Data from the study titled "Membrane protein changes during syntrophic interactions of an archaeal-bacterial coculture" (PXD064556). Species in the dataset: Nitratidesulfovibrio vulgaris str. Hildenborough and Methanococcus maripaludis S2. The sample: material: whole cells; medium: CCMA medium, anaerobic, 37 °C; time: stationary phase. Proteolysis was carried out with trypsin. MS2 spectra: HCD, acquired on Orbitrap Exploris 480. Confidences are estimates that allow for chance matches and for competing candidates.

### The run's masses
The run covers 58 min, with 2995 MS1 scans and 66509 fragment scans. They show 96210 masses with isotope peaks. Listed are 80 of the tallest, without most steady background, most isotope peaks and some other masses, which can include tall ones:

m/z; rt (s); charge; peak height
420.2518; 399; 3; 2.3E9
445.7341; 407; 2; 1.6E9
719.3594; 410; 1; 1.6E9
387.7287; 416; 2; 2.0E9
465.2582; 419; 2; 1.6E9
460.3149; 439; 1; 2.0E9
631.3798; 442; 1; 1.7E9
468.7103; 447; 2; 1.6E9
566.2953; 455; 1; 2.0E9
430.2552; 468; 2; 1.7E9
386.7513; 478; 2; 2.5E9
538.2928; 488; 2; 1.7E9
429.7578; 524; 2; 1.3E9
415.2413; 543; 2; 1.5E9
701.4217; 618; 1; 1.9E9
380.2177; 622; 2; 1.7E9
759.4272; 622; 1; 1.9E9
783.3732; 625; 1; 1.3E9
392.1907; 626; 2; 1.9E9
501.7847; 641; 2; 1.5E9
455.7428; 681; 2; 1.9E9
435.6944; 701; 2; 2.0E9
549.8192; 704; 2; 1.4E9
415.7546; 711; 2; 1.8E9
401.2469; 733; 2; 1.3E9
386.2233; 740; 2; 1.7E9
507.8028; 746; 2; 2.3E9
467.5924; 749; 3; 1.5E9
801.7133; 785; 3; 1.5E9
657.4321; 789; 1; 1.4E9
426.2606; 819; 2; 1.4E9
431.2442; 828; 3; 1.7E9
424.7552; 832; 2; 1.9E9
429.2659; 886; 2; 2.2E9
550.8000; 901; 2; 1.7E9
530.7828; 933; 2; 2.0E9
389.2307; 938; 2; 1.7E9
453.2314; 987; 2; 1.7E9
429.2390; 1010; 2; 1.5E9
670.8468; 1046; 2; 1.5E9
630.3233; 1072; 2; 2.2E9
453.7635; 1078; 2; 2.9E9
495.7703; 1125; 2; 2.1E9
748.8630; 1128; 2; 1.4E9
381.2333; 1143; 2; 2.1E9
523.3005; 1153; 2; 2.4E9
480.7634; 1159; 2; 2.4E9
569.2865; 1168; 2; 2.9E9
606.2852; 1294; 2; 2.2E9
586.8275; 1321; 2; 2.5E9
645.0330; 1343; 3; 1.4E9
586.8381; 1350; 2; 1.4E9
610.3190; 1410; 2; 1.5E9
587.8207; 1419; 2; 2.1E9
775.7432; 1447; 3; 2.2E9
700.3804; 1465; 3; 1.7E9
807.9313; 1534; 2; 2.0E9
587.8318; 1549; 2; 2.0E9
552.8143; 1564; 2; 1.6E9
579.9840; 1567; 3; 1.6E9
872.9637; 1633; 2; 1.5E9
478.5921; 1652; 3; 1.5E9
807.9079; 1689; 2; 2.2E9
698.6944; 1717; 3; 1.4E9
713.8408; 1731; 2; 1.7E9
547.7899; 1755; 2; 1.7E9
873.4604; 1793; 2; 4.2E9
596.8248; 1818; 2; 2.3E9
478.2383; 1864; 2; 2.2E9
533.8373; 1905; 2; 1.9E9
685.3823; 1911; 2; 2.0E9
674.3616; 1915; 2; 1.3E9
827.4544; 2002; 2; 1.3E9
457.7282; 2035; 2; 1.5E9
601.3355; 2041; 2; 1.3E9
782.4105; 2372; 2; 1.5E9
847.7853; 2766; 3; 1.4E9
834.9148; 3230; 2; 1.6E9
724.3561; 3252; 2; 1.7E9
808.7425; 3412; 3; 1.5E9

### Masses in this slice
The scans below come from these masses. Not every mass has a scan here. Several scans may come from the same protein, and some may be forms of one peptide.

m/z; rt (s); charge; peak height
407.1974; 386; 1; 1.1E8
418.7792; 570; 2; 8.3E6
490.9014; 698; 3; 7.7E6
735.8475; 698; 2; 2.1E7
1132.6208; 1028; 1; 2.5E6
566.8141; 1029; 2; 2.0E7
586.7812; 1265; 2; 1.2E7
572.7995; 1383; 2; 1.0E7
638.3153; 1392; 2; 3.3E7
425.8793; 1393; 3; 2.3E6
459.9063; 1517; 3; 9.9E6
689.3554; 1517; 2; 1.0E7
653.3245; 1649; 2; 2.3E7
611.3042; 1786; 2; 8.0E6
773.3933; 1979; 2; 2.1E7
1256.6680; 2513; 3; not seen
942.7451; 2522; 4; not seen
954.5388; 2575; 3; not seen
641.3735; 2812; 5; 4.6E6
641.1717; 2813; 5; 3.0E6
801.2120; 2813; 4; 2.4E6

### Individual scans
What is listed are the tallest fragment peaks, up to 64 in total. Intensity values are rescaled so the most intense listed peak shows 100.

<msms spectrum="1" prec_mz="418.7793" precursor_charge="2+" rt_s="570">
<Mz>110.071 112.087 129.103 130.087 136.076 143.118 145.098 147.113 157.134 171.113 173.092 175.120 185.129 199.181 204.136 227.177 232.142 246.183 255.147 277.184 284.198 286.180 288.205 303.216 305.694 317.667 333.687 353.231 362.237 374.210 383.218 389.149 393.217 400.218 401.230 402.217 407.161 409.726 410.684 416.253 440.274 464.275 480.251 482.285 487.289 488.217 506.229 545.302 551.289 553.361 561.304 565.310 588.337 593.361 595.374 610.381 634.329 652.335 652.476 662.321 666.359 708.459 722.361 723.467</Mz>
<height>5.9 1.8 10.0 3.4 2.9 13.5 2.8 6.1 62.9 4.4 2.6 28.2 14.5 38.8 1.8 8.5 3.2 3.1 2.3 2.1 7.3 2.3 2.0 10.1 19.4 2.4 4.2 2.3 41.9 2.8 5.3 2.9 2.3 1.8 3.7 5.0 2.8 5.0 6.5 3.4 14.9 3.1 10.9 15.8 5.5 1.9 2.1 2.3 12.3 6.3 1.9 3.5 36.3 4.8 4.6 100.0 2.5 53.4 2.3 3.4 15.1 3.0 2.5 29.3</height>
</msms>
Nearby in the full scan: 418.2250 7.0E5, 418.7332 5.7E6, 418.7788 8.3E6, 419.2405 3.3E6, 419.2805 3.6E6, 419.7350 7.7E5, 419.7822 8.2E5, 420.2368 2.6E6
Matched peaks: y1+ +K (147.11), y2+ +R (303.22), y3+ +H (440.27), y4+ +L (553.36), y4++ (277.18), y5+ +G (610.38), y5++ (305.69), y6+ +L (723.47), y6++ (362.24), b2+ +IL (227.18), b3+ +G (284.20), y1-H2O+ (129.10), y1-NH3+ (130.09), y5-NH3+ (593.36), a2+ (199.18), internal-LG-CO (143.12), internal-LG (171.11), internal-GLHR (464.28), immonium H (110.07), immonium R-NH3 (112.09)
Suggested sequence: ILGLHRK
Confidence: fairly high, 90%
Another precursor seems to contribute: AITASM(ox)VK/2 at m/z 418.73, with b2+ (185.13), y2+ (246.18), b3+ (286.18), y3+ (393.22), y4+ (480.25), y5+ (551.29), y6+ (652.34)

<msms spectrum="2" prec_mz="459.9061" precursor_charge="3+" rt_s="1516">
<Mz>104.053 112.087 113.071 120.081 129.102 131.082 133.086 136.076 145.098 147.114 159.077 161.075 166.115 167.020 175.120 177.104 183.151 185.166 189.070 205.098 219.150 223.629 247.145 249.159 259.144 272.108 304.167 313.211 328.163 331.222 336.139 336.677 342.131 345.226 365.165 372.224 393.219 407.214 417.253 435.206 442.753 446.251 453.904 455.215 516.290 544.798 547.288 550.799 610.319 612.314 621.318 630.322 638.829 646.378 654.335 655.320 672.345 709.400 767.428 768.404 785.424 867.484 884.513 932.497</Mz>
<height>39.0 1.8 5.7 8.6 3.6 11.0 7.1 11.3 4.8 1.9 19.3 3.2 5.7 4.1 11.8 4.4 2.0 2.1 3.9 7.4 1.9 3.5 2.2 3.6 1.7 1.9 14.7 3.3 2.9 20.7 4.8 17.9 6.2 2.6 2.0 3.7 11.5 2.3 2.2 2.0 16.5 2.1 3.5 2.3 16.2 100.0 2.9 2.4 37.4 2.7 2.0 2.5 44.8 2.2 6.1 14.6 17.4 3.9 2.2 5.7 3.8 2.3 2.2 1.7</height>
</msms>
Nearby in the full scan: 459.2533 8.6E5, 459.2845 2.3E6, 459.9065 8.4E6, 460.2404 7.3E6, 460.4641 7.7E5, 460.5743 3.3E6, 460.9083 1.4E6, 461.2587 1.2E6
Matched peaks: y1+ +R (175.12), y2+ +R (331.22), y2++ (166.12), y3+ +D (446.25), y3++ (223.63), y5+ +PE (672.35), y5++ (336.68), y6+ +L (785.42), y6++ (393.22), y7++ +V (442.75), y8++ +F (516.29), y9++ +G (544.80), y10++ +M (610.32), y10+++ (407.21), y11++ +G (638.83), b2+ +TG (159.08), y2-H2O+ (313.21), y5-H2O+ (654.34), y5-NH3+ (655.32), y5-NH3++ (328.16), y6-NH3+ (768.40), y11-NH3++ (630.32), b3-H2O+ (272.11), a2+ (131.08), p-H2O+++ (453.90), internal-GM-CO (161.08), internal-GF-CO (177.10), internal-GM (189.07), internal-GF (205.10), internal-FV-CO (219.15), internal-FV (247.15), internal-GFV (304.17), internal-MGF (336.14), internal-PED (342.13), internal-GFVL (417.25), internal-MGFV (435.21), internal-LPED (455.22), immonium M (104.05), immonium R-NH3 (112.09), immonium F (120.08)
Suggested sequence: TGMGFVLPEDRR
Confidence: high, 99%

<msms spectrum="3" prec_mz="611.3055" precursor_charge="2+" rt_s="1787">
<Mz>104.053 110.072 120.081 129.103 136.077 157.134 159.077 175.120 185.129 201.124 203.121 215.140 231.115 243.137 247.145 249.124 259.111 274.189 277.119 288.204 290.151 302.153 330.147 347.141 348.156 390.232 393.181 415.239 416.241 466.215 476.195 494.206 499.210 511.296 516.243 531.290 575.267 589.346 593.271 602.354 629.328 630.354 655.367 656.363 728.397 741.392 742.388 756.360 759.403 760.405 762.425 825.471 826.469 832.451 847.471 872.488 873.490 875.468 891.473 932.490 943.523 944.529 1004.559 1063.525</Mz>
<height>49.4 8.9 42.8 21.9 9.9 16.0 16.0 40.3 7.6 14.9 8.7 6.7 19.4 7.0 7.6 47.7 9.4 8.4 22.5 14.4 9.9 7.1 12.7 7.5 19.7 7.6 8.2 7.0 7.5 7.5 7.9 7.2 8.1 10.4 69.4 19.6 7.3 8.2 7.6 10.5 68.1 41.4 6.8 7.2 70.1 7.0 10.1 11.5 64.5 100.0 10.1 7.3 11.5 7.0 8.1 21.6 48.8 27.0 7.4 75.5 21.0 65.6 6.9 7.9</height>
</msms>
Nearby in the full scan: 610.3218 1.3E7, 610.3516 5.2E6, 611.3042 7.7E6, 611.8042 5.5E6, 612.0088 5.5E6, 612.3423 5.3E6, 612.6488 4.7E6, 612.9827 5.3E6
Against scan 2, this peptide measures about 156.10 Da lighter. The peaks in common include scan 2's b2+ and y1+. Shifted by that mass: that scan's y3+ to 290.15 (y2+ here), y5+ to 516.24 (y4+ here), y6+ to 629.33 (y5+ here).
Matched peaks: y1+ +R (175.12), y2+ +D (290.15), y4+ +PE (516.24), y5+ +L (629.33), y6+ +V (728.40), y7+ +F (875.47), y8+ +G (932.49), y9+ +M (1063.53), b2+ +TG (159.08), b4+ +MG (347.14), b5+ +F (494.21), b6+ +V (593.27), y4-NH3+ (499.21), b5-H2O+ (476.20), b6-H2O+ (575.27), a5+ (466.22), immonium M (104.05), immonium F (120.08)
Suggested sequence: TGMGFVLPEDR
Confidence: high, 99%
Another precursor seems to contribute: EFAIEVNEIR/2 at m/z 610.32, with b2+ (277.12), y2+ (288.20), b3+ (348.16), y4+ (531.29), y6+ (759.40), y7+ (872.49), y8+ (943.52)

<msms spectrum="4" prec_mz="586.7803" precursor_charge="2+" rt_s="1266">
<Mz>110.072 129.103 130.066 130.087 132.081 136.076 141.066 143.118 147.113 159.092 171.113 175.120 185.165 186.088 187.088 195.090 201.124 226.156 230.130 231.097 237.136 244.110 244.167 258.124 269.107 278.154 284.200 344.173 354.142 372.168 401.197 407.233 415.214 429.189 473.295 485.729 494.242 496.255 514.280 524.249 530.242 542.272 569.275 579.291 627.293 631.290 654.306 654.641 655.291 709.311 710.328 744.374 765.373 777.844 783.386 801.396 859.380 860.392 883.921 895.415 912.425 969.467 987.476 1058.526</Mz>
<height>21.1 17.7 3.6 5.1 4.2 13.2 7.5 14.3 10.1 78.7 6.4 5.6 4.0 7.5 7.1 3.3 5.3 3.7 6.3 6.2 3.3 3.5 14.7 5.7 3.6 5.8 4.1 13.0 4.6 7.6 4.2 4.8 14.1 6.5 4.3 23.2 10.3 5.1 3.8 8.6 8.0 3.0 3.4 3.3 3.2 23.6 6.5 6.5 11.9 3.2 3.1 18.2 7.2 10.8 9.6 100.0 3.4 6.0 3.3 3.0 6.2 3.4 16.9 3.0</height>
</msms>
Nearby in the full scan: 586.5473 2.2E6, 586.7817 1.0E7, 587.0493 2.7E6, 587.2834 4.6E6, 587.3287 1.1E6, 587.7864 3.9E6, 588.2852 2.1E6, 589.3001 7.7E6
Matched peaks: y1+ +K (147.11), y2+ +M (278.15), y3+ +H (415.21), y4+ +D (530.24), y5+ +T (631.29), y6+ +L (744.37), y7+ +G (801.40), y8+ +W (987.48), y8++ (494.24), b3+ +GGA (186.09), b4+ +W (372.17), b5+ +G (429.19), b6+ +L (542.27), b9+ +TDH (895.42), y1-H2O+ (129.10), y1-NH3+ (130.09), y7-H2O+ (783.39), y8-H2O+ (969.47), y8-NH3++ (485.73), a4+ (344.17), a5+ (401.20), a6+ (514.28), internal-GL-CO (143.12), internal-GL (171.11), internal-AW-CO (230.13), internal-WG (244.11), internal-AW (258.12), internal-HM (269.11), internal-TDH (354.14), immonium H (110.07), immonium W (159.09)
Suggested sequence: GGAWGLTDHMK
Confidence: high, 99%

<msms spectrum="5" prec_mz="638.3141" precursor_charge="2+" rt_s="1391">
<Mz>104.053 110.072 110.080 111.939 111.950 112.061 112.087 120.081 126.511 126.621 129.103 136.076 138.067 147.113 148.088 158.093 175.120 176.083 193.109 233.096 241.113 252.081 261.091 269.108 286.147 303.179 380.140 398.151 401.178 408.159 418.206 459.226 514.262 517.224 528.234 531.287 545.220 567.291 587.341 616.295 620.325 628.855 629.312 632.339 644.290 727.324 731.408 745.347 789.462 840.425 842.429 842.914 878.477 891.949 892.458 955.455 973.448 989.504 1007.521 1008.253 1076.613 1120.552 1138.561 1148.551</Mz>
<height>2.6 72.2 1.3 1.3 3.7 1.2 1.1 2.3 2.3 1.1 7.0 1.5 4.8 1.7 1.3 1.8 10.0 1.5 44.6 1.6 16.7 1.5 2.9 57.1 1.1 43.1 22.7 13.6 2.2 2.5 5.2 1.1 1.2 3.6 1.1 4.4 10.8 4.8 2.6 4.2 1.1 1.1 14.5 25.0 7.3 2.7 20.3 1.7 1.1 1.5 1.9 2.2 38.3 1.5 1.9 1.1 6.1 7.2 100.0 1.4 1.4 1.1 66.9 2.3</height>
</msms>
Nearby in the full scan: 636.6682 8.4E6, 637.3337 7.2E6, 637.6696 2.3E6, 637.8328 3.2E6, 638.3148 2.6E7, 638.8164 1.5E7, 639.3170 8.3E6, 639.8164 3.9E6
Matched peaks: y1+ +R (175.12), y3+ +GA (303.18), y4+ +D (418.21), y5+ +I (531.29), y6+ +T (632.34), y7+ +V (731.41), y8+ +F (878.48), y9+ +E (1007.52), y10+ +M (1138.56), b2+ +HM (269.11), b3+ +E (398.15), b4+ +F (545.22), b5+ +V (644.29), b8+ +TID (973.45), y1-NH3+ (158.09), y4-NH3+ (401.18), y5-NH3+ (514.26), y9-H2O+ (989.50), y10-H2O+ (1120.55), b3-H2O+ (380.14), b6-H2O+ (727.32), a2+ (241.11), a4+ (517.22), a5+ (616.30), p-H2O++ (629.31), internal-ME-CO (233.10), internal-ME (261.09), internal-MEF (408.16), immonium M (104.05), immonium H (110.07), immonium R-NH3 (112.09), immonium F (120.08)
Suggested sequence: HMEFVTIDGAR
Confidence: high, 99%

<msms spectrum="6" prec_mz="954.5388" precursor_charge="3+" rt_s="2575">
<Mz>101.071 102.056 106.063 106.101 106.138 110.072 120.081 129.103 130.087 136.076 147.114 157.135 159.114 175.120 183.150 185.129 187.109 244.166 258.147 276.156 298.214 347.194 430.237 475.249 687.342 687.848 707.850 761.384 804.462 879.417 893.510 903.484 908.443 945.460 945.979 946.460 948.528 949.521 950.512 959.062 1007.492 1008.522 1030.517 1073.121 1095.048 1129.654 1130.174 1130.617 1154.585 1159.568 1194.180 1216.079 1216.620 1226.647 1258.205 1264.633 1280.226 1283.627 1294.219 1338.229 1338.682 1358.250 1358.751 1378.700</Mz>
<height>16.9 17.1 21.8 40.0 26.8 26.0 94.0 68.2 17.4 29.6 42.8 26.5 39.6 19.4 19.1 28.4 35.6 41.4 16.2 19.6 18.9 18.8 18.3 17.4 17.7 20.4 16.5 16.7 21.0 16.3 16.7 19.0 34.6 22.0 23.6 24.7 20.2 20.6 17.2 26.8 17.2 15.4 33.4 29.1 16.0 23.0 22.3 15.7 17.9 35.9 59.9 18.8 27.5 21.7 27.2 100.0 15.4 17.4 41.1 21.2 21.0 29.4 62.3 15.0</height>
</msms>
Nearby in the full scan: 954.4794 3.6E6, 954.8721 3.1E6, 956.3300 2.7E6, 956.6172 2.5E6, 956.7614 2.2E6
Matched peaks: y1+ +K (147.11), y2+ +E (276.16), y3+ +A (347.19), y4+ +Q (475.25), b2+ +AL (185.13), b3+ +L (298.21), b14++ (804.46), b17++ +PVL (959.06), b19++ +PM (1073.12), b20++ +L (1129.65), b21++ +E (1194.18), b22++ +Q (1258.21), b24++ +AE (1358.25), y1-H2O+ (129.10), y1-NH3+ (130.09), y2-H2O+ (258.15), b16-H2O++ (893.51), a2+ (157.14), p-H2O+++ (948.53), immonium Q (101.07), immonium E (102.06), b24++ M+1 (1358.75)
Suggested sequence: ALLLGDEEERLVLRPVLPMLEQAEK
Confidence: fairly high, 90%

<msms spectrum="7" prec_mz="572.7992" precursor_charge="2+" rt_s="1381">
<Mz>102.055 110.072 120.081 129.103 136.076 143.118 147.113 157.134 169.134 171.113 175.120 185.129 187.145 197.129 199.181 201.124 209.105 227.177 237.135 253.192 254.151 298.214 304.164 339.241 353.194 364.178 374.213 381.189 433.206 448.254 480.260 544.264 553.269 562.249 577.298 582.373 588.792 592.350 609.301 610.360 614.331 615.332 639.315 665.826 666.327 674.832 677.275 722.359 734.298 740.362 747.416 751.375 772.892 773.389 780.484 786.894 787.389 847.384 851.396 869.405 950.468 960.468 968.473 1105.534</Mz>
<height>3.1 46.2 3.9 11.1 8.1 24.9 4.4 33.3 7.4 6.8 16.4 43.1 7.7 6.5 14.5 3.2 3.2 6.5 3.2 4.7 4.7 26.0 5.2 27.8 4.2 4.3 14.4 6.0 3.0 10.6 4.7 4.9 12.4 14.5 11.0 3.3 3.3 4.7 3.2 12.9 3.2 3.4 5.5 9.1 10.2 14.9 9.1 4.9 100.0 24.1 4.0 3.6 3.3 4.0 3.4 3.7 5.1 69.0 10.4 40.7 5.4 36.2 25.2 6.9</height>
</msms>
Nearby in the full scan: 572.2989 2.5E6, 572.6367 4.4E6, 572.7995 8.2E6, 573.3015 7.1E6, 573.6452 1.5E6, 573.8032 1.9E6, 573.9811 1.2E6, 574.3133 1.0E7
Matched peaks: y1+ +R (175.12), y2+ +E (304.16), y3+ +E (433.21), y4+ +E (562.25), y5+ +D (677.28), y6+ +G (734.30), y7+ +L (847.38), y8+ +L (960.47), b2+ +AL (185.13), b3+ +L (298.21), a2+ (157.13), internal-LG-CO (143.12), internal-LG (171.11), internal-LL-CO (199.18), internal-LL (227.18), immonium E (102.06)
Suggested sequence: ALLLGDEEER
Confidence: high, 99%

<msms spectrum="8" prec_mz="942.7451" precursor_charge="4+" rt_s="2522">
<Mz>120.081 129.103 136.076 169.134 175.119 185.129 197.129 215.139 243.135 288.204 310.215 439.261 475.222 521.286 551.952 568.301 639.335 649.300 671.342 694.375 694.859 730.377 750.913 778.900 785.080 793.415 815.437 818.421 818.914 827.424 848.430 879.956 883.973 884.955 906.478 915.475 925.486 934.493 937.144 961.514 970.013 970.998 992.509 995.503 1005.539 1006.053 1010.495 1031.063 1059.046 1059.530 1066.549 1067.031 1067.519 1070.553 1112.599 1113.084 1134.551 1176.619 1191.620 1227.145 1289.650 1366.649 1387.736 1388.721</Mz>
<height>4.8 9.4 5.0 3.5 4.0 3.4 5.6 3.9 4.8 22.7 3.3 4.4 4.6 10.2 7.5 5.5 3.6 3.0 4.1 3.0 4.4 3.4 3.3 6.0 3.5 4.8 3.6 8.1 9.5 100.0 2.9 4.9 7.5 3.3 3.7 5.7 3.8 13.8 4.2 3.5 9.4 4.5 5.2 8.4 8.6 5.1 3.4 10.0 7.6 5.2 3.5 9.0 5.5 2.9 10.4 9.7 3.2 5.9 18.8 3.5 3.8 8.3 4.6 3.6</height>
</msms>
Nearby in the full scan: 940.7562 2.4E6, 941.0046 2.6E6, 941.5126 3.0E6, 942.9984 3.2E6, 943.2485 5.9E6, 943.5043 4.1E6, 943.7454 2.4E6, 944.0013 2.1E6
Matched peaks: y1+ +R (175.12), y2+ +L (288.20), y8+ (1005.54), y13++ (694.86), y14++ +A (730.38), y15++ +P (778.90), y16++ +P (827.42), y16+++ (551.95), y17++ +L (883.97), y18++ +T (934.49), y19++ +A (970.01), y22++ +EEA (1134.55), b5+ (521.29), b8+ +PTE (848.43), b9+ +F (995.50), b11+ +PV (1191.62), b13+ +PV (1387.74), b13++ (694.38), b14++ +L (750.91), b15++ +E (815.44), b16++ +E (879.96), b17++ +A (915.48), y16-H2O++ (818.42), y16-NH3++ (818.91), y18-H2O++ (925.49), b17-H2O++ (906.48), b19-H2O++ (992.51), internal-VP-CO (169.13), internal-VP (197.13), internal-TL (215.14), internal-LE (243.14), internal-PVL (310.22), internal-PVLE (439.26), internal-PTEF (475.22), internal-PVLEE (568.30), internal-PVLEEA (639.34), internal-PTEFPV (671.34), immonium F (120.08)
Suggested sequence: INHGVPTEFPVPVLEEAATLPPAPGGGDFADRIDLR
Confidence: high, 99%

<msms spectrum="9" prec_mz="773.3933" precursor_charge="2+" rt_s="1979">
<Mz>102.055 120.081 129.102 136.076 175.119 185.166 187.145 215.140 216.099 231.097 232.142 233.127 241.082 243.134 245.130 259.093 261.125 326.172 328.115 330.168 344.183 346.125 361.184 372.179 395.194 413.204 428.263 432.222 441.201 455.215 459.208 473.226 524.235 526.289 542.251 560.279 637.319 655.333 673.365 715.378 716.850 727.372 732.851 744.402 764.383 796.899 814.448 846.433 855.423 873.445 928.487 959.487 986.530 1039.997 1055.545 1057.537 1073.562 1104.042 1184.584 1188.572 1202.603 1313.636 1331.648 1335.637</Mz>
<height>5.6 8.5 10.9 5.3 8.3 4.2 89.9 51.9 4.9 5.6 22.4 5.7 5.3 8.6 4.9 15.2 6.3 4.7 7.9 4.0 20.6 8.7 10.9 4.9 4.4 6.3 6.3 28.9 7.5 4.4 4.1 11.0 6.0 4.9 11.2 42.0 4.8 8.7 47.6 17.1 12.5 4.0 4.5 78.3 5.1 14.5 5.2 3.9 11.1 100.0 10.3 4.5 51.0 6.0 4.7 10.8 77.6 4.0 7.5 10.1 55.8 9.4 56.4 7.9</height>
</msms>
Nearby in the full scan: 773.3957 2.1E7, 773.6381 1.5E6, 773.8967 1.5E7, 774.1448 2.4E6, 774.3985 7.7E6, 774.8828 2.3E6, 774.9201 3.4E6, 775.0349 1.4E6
Matched peaks: y1+ +R (175.12), y2+ +G (232.14), y3+ +E (361.18), y4+ +A (432.22), y5+ +Q (560.28), y6+ +L (673.37), y7+ +A (744.40), y8+ +E (873.45), y9+ +L (986.53), y10+ +S (1073.56), y11+ +E (1202.60), y12+ +E (1331.65), b2+ +TL (215.14), b3+ +E (344.18), b4+ +E (473.23), y7-NH3+ (727.37), y10-H2O+ (1055.55), y11-H2O+ (1184.58), y12-H2O+ (1313.64), b3-H2O+ (326.17), b4-H2O+ (455.22), b5-H2O+ (542.25), b6-H2O+ (655.33), a2+ (187.15), p-H2O++ (764.38), internal-EE-CO (231.10), internal-EE-H2O (241.08), internal-LE (243.13), internal-EE (259.09), internal-EES-H2O (328.12), internal-ESL (330.17), internal-EES (346.13), internal-LEE (372.18), internal-LEES (459.21), immonium E (102.06)
Suggested sequence: TLEESLEALQAEGR
Confidence: high, 99%

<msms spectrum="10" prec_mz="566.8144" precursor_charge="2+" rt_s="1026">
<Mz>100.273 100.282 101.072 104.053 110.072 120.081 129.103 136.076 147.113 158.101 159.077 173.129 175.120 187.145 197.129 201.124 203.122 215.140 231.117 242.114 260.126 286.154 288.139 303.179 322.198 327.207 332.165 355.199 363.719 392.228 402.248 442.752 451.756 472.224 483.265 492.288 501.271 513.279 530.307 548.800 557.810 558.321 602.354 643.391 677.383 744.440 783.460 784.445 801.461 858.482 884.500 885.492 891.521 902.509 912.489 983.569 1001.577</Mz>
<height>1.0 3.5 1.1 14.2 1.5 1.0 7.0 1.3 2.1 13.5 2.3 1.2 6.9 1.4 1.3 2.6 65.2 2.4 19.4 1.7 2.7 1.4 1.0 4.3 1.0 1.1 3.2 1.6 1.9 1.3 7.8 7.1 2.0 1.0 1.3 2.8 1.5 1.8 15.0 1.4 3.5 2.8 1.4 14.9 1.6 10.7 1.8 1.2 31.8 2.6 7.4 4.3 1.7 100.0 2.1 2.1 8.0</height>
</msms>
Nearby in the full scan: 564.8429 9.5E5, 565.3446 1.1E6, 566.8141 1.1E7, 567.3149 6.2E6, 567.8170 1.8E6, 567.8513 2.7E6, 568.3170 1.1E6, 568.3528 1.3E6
Matched peaks: y1+ +R (175.12), y2+ +Q (303.18), y3+ +V (402.25), y4+ +Q (530.31), y5+ +L (643.39), y5++ (322.20), y6+ +T (744.44), y7+ +G (801.46), y8+ +T (902.51), y8++ (451.76), y9+ +V (1001.58), b2+ +MV (231.12), b3+ +T (332.17), y2-NH3+ (286.15), y4-NH3+ (513.28), y6-H2O++ (363.72), y7-H2O++ (392.23), y8-H2O+ (884.50), y8-H2O++ (442.75), y9-H2O+ (983.57), y9-H2O++ (492.29), b5-H2O+ (472.22), a2+ (203.12), p-H2O++ (557.81), internal-TG (159.08), internal-VT-CO (173.13), internal-TL-CO (187.15), internal-TL-H2O (197.13), internal-VT (201.12), internal-TL (215.14), internal-TGT-H2O (242.11), internal-TGT (260.13), immonium Q (101.07), immonium M (104.05)
Suggested sequence: MVTGTLQVQR
Confidence: high, 99%

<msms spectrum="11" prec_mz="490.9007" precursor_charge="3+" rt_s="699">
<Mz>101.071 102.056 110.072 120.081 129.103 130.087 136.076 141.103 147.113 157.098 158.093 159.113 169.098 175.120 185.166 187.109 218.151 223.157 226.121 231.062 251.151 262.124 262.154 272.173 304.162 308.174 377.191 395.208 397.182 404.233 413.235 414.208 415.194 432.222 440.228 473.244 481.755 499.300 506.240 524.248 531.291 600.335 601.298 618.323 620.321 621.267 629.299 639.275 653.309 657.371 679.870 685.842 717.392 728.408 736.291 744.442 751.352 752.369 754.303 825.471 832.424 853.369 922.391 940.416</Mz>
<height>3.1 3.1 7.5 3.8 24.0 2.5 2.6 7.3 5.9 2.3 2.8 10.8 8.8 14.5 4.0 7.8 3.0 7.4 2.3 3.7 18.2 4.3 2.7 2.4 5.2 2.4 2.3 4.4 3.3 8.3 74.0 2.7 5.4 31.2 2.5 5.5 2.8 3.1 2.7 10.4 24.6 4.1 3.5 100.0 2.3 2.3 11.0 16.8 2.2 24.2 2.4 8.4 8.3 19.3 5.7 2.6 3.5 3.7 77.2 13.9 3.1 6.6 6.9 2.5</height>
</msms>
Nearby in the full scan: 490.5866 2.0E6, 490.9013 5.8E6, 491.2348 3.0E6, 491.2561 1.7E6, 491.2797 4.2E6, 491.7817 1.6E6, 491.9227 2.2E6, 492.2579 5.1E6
Matched peaks: y1+ +R (175.12), y2+ +E (304.16), y3+ +Q (432.22), y4+ +V (531.29), y5+ +S (618.32), y6+ +V (717.39), y7+ +D (832.42), b2+ +HL (251.15), b3+ +G (308.17), b4+ +S (395.21), b5+ +E (524.25), b6+ +D (639.28), b7+ +D (754.30), b8+ +V (853.37), y1-NH3+ (158.09), y3-H2O+ (414.21), y3-NH3+ (415.19), y5-NH3+ (601.30), b4-H2O+ (377.19), b5-H2O+ (506.24), b6-H2O+ (621.27), b7-H2O+ (736.29), b9-H2O+ (922.39), a2+ (223.16), internal-VS-CO (159.11), internal-VS-H2O (169.10), internal-VS (187.11), internal-DD (231.06), immonium Q (101.07), immonium E (102.06), immonium H (110.07)
Suggested sequence: HLGSEDDVSVQER
Confidence: high, 99%

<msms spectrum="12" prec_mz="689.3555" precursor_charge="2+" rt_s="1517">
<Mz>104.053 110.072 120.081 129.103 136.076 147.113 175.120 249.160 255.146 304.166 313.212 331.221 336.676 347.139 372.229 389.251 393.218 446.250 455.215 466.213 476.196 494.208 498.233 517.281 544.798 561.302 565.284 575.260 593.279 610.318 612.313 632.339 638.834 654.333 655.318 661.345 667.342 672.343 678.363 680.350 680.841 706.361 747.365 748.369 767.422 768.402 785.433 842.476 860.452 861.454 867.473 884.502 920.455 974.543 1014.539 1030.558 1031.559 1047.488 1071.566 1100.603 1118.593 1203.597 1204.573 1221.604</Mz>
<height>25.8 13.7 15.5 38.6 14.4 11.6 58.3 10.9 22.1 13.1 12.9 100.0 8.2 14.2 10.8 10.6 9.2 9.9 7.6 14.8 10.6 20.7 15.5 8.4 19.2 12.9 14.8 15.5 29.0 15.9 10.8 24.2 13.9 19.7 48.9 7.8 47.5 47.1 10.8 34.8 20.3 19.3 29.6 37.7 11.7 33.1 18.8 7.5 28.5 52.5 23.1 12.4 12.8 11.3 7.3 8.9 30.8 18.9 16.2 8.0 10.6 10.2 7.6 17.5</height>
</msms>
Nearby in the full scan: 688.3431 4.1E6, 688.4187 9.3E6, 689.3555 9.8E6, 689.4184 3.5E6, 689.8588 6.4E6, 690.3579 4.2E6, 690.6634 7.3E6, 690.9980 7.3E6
Same neutral mass as scan 2, in a different charge state and at about the same time. Shared peaks include scan 2's y2+, y3+, y5+, y6+, y6++, y9++, y10++ and y11++.
Matched peaks: y1+ +R (175.12), y2+ +R (331.22), y3+ +D (446.25), y5+ +PE (672.34), y6+ +L (785.43), y6++ (393.22), y7+ +V (884.50), y8+ +F (1031.56), y9++ +G (544.80), y10++ +M (610.32), y11++ +G (638.83), b4+ (347.14), b5+ +F (494.21), b6+ +V (593.28), b7+ +L (706.36), b10+ +PED (1047.49), b11+ +R (1203.60), y2-H2O+ (313.21), y5-H2O+ (654.33), y5-NH3+ (655.32), y6-H2O+ (767.42), y6-NH3+ (768.40), y7-NH3+ (867.47), y8-NH3+ (1014.54), y9-NH3+ (1071.57), b5-H2O+ (476.20), b6-H2O+ (575.26), a5+ (466.21), a6+ (565.28), a7+ (678.36), p-H2O++ (680.35), p-NH3++ (680.84), internal-GFV (304.17), internal-LPED (455.22), internal-PEDR (498.23), immonium M (104.05), immonium F (120.08)
Suggested sequence: TGMGFVLPEDRR
Confidence: high, 99%

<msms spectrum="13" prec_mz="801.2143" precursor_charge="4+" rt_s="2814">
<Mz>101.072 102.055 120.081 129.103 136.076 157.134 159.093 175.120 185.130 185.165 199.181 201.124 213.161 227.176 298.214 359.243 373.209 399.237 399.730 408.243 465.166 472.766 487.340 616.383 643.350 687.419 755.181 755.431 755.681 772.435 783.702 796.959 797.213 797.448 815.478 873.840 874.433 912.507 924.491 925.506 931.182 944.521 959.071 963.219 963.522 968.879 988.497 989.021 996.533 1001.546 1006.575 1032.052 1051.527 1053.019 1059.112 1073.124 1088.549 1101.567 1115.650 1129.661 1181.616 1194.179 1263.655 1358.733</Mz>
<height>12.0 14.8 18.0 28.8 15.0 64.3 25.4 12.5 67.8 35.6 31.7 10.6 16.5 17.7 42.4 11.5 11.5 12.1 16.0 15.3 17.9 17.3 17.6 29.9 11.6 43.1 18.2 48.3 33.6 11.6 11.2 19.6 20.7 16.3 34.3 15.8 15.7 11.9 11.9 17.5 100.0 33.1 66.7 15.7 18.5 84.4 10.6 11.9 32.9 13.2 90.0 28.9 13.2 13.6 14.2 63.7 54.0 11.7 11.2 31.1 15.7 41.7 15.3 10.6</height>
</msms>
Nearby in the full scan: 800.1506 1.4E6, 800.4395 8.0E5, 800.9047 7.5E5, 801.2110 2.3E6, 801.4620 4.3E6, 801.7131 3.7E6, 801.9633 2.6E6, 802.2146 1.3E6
Against scan 6, the neutral mass is about 340.23 Da heavier. Shared peaks include that scan's b2+, b3+, b17++, b19++, b20++ and b21++. Moved by the same mass: that scan's y1+ to 487.34 (y4+ here), y2+ to 616.38 (y5+ here), y3+ to 687.42 (y6+ here), y4+ to 815.48 (y7+ here).
Matched peaks: y1+ +R (175.12), y3+ +LA (359.24), y4+ +K (487.34), y5+ +E (616.38), y6+ +A (687.42), y7+ +Q (815.48), y7++ (408.24), y8+ +E (944.52), y8++ (472.77), y11++ +PML (643.35), y22+++ (873.84), y24+++ +GD (931.18), y25+++ +L (968.88), y26+++ +L (1006.58), y26++++ (755.18), b2+ +AL (185.13), b3+ +L (298.21), b17++ (959.07), b19++ +PM (1073.12), b20++ +L (1129.66), b21++ +E (1194.18), y7-H2O++ (399.24), y7-NH3++ (399.73), a2+ (157.13), p-NH3++++ (796.96), internal-LV-CO (185.17), internal-LL-CO (199.18), internal-LV (213.16), internal-LL (227.18), immonium Q (101.07), immonium E (102.06), y26++++ M+1 (755.43), y26++++ M+2 (755.68), p-NH3++++ M+1 (797.21)
Suggested sequence: ALLLGDEEERLVLRPVLPMLEQAEKLAR
Confidence: fairly high, 90%

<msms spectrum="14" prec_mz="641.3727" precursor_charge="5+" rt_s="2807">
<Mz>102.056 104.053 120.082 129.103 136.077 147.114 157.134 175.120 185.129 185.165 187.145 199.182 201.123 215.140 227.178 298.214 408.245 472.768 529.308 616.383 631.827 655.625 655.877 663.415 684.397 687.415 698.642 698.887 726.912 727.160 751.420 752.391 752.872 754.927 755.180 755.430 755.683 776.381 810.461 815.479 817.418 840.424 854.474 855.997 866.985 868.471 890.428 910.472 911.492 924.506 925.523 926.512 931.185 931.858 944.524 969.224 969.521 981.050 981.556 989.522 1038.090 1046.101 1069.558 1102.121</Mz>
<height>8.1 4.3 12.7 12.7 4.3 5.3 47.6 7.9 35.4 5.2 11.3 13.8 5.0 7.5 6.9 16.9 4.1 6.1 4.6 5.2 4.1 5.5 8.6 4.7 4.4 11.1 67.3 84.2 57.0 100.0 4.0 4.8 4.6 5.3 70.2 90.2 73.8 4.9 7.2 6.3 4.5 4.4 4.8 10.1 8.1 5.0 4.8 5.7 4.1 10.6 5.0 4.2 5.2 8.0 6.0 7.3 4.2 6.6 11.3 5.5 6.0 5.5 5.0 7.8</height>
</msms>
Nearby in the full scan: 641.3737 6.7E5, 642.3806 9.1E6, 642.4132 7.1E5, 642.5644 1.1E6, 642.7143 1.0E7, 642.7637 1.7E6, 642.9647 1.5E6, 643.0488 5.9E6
Matched peaks: y1+ +R (175.12), y5+ (616.38), y6+ +A (687.42), y7+ +Q (815.48), y7++ (408.25), y8+ +E (944.52), y8++ (472.77), y9++ +L (529.31), y24+++ (931.19), b2+ +AL (185.13), b3+ +L (298.21), y8-H2O+ (926.51), a2+ (157.13), immonium E (102.06), immonium M (104.05)
Suggested sequence: ALLLGDEEERLVLRPVLPMLEQAEKLAR at M+1
Confidence: fairly high, 90%

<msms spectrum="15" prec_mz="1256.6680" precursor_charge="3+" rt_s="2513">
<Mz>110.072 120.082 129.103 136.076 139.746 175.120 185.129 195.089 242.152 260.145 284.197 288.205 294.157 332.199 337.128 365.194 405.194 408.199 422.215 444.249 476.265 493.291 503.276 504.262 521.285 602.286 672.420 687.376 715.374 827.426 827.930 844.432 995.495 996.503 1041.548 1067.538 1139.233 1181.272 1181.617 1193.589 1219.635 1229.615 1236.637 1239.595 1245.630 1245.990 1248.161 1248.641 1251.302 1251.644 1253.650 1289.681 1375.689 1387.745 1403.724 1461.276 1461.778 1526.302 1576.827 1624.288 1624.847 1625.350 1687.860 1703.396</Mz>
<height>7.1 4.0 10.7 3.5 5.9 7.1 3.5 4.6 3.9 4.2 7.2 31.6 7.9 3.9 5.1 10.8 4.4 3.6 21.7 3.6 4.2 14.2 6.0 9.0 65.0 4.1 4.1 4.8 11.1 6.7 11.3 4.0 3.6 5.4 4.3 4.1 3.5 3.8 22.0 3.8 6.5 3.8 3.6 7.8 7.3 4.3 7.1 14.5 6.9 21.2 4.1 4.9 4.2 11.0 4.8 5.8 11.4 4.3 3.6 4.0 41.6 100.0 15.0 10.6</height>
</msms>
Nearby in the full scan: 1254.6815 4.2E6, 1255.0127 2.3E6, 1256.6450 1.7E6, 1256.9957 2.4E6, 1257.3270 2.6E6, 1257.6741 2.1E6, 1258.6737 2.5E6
Same neutral mass as scan 8, at another charge and at about the same time. Shared peaks include that scan's b5+, b9+, b13+, y1+, y2+ and y16++.
Matched peaks: y1+ +R (175.12), y2+ +L (288.21), y5+ +RID (672.42), y8++ +FAD (503.28), y16++ (827.43), b3+ +INH (365.19), b4+ +G (422.22), b5+ +V (521.29), b9+ (995.50), b13+ (1387.75), b4-NH3+ (405.19), b5-NH3+ (504.26), b23-H2O++ (1181.62), a5+ (493.29), internal-HGV (294.16), internal-NHGV (408.20), immonium H (110.07), immonium F (120.08), y16++ M+1 (827.93)
Suggested sequence: INHGVPTEFPVPVLEEAATLPPAPGGGDFADRIDLR
Confidence: fairly high, 90%

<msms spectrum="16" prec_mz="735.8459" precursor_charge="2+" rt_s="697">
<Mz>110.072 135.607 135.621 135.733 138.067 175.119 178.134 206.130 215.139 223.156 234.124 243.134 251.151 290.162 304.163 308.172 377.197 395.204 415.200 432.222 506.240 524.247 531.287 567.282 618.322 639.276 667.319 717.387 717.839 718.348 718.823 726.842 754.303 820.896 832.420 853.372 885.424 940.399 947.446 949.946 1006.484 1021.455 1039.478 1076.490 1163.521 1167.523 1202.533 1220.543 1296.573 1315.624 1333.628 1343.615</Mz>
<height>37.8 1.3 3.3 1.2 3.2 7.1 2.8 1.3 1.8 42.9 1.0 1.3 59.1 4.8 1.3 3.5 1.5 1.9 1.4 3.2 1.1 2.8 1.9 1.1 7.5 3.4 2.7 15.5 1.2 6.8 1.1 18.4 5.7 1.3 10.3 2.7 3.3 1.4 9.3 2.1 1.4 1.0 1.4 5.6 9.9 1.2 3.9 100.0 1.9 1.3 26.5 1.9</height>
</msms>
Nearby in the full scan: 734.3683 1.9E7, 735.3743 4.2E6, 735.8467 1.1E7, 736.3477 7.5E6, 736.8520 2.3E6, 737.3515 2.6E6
The same neutral mass as scan 11, in a different charge state and at about the same time. Shared peaks include that scan's b8+, y1+, y2+, y3+, y4+, y5+, y6+ and y7+.
Matched peaks: y1+ +R (175.12), y2+ +E (304.16), y3+ +Q (432.22), y4+ +V (531.29), y5+ +S (618.32), y6+ +V (717.39), y7+ +D (832.42), y8+ +D (947.45), y9+ +E (1076.49), y10+ +S (1163.52), y11+ +G (1220.54), y12+ +L (1333.63), y12++ (667.32), b2+ +HL (251.15), b3+ +G (308.17), b4+ +S (395.20), b5+ +E (524.25), b6+ +D (639.28), b7+ +D (754.30), b8+ +V (853.37), b9+ +S (940.40), b10+ +V (1039.48), b11+ +Q (1167.52), b12+ +E (1296.57), y11-H2O+ (1202.53), y12-H2O+ (1315.62), b3-H2O+ (290.16), b4-H2O+ (377.20), b5-H2O+ (506.24), b10-H2O+ (1021.46), a2+ (223.16), p-H2O++ (726.84), immonium H (110.07)
Suggested sequence: HLGSEDDVSVQER
Confidence: high, 99%

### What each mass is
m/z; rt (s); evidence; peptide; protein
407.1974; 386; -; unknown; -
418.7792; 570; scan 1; ILGLHRK; rnr
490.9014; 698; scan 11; HLGSEDDVSVQER; rnr
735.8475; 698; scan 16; HLGSEDDVSVQER; rnr
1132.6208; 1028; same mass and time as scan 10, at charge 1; MVTGTLQVQR; rnr
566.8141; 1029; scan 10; MVTGTLQVQR; rnr
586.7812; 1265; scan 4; GGAWGLTDHMK; rnr
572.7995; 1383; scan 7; ALLLGDEEER; rnr
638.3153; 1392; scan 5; HMEFVTIDGAR; rnr
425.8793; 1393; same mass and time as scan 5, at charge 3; HMEFVTIDGAR; rnr
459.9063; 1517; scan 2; TGMGFVLPEDRR; rnr
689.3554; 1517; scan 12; TGMGFVLPEDRR; rnr
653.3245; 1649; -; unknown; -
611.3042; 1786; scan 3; TGMGFVLPEDR; rnr
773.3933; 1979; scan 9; TLEESLEALQAEGR; rnr
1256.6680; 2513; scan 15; INHGVPTEFPVPVLEEAATLPPAPGGGDFADRIDLR; rnr
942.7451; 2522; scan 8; INHGVPTEFPVPVLEEAATLPPAPGGGDFADRIDLR; rnr
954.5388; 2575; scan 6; ALLLGDEEERLVLRPVLPMLEQAEK; rnr
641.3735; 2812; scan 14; ALLLGDEEERLVLRPVLPMLEQAEKLAR at M+1; rnr
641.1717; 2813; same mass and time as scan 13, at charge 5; ALLLGDEEERLVLRPVLPMLEQAEKLAR; rnr
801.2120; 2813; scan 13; ALLLGDEEERLVLRPVLPMLEQAEKLAR; rnr

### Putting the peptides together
- Scans 1, 2, 3, 4, 5, 6, 7, 8, 9, 10, 11, 12, 13, 14, 15 and 16: 12 peptides of Ribonuclease R (rnr, Q728Y5, Nitratidesulfovibrio vulgaris). These scans cover residues 38-44, 48-61, 67-99, 210-222, 226-272 and 385-412 of its 886 residues.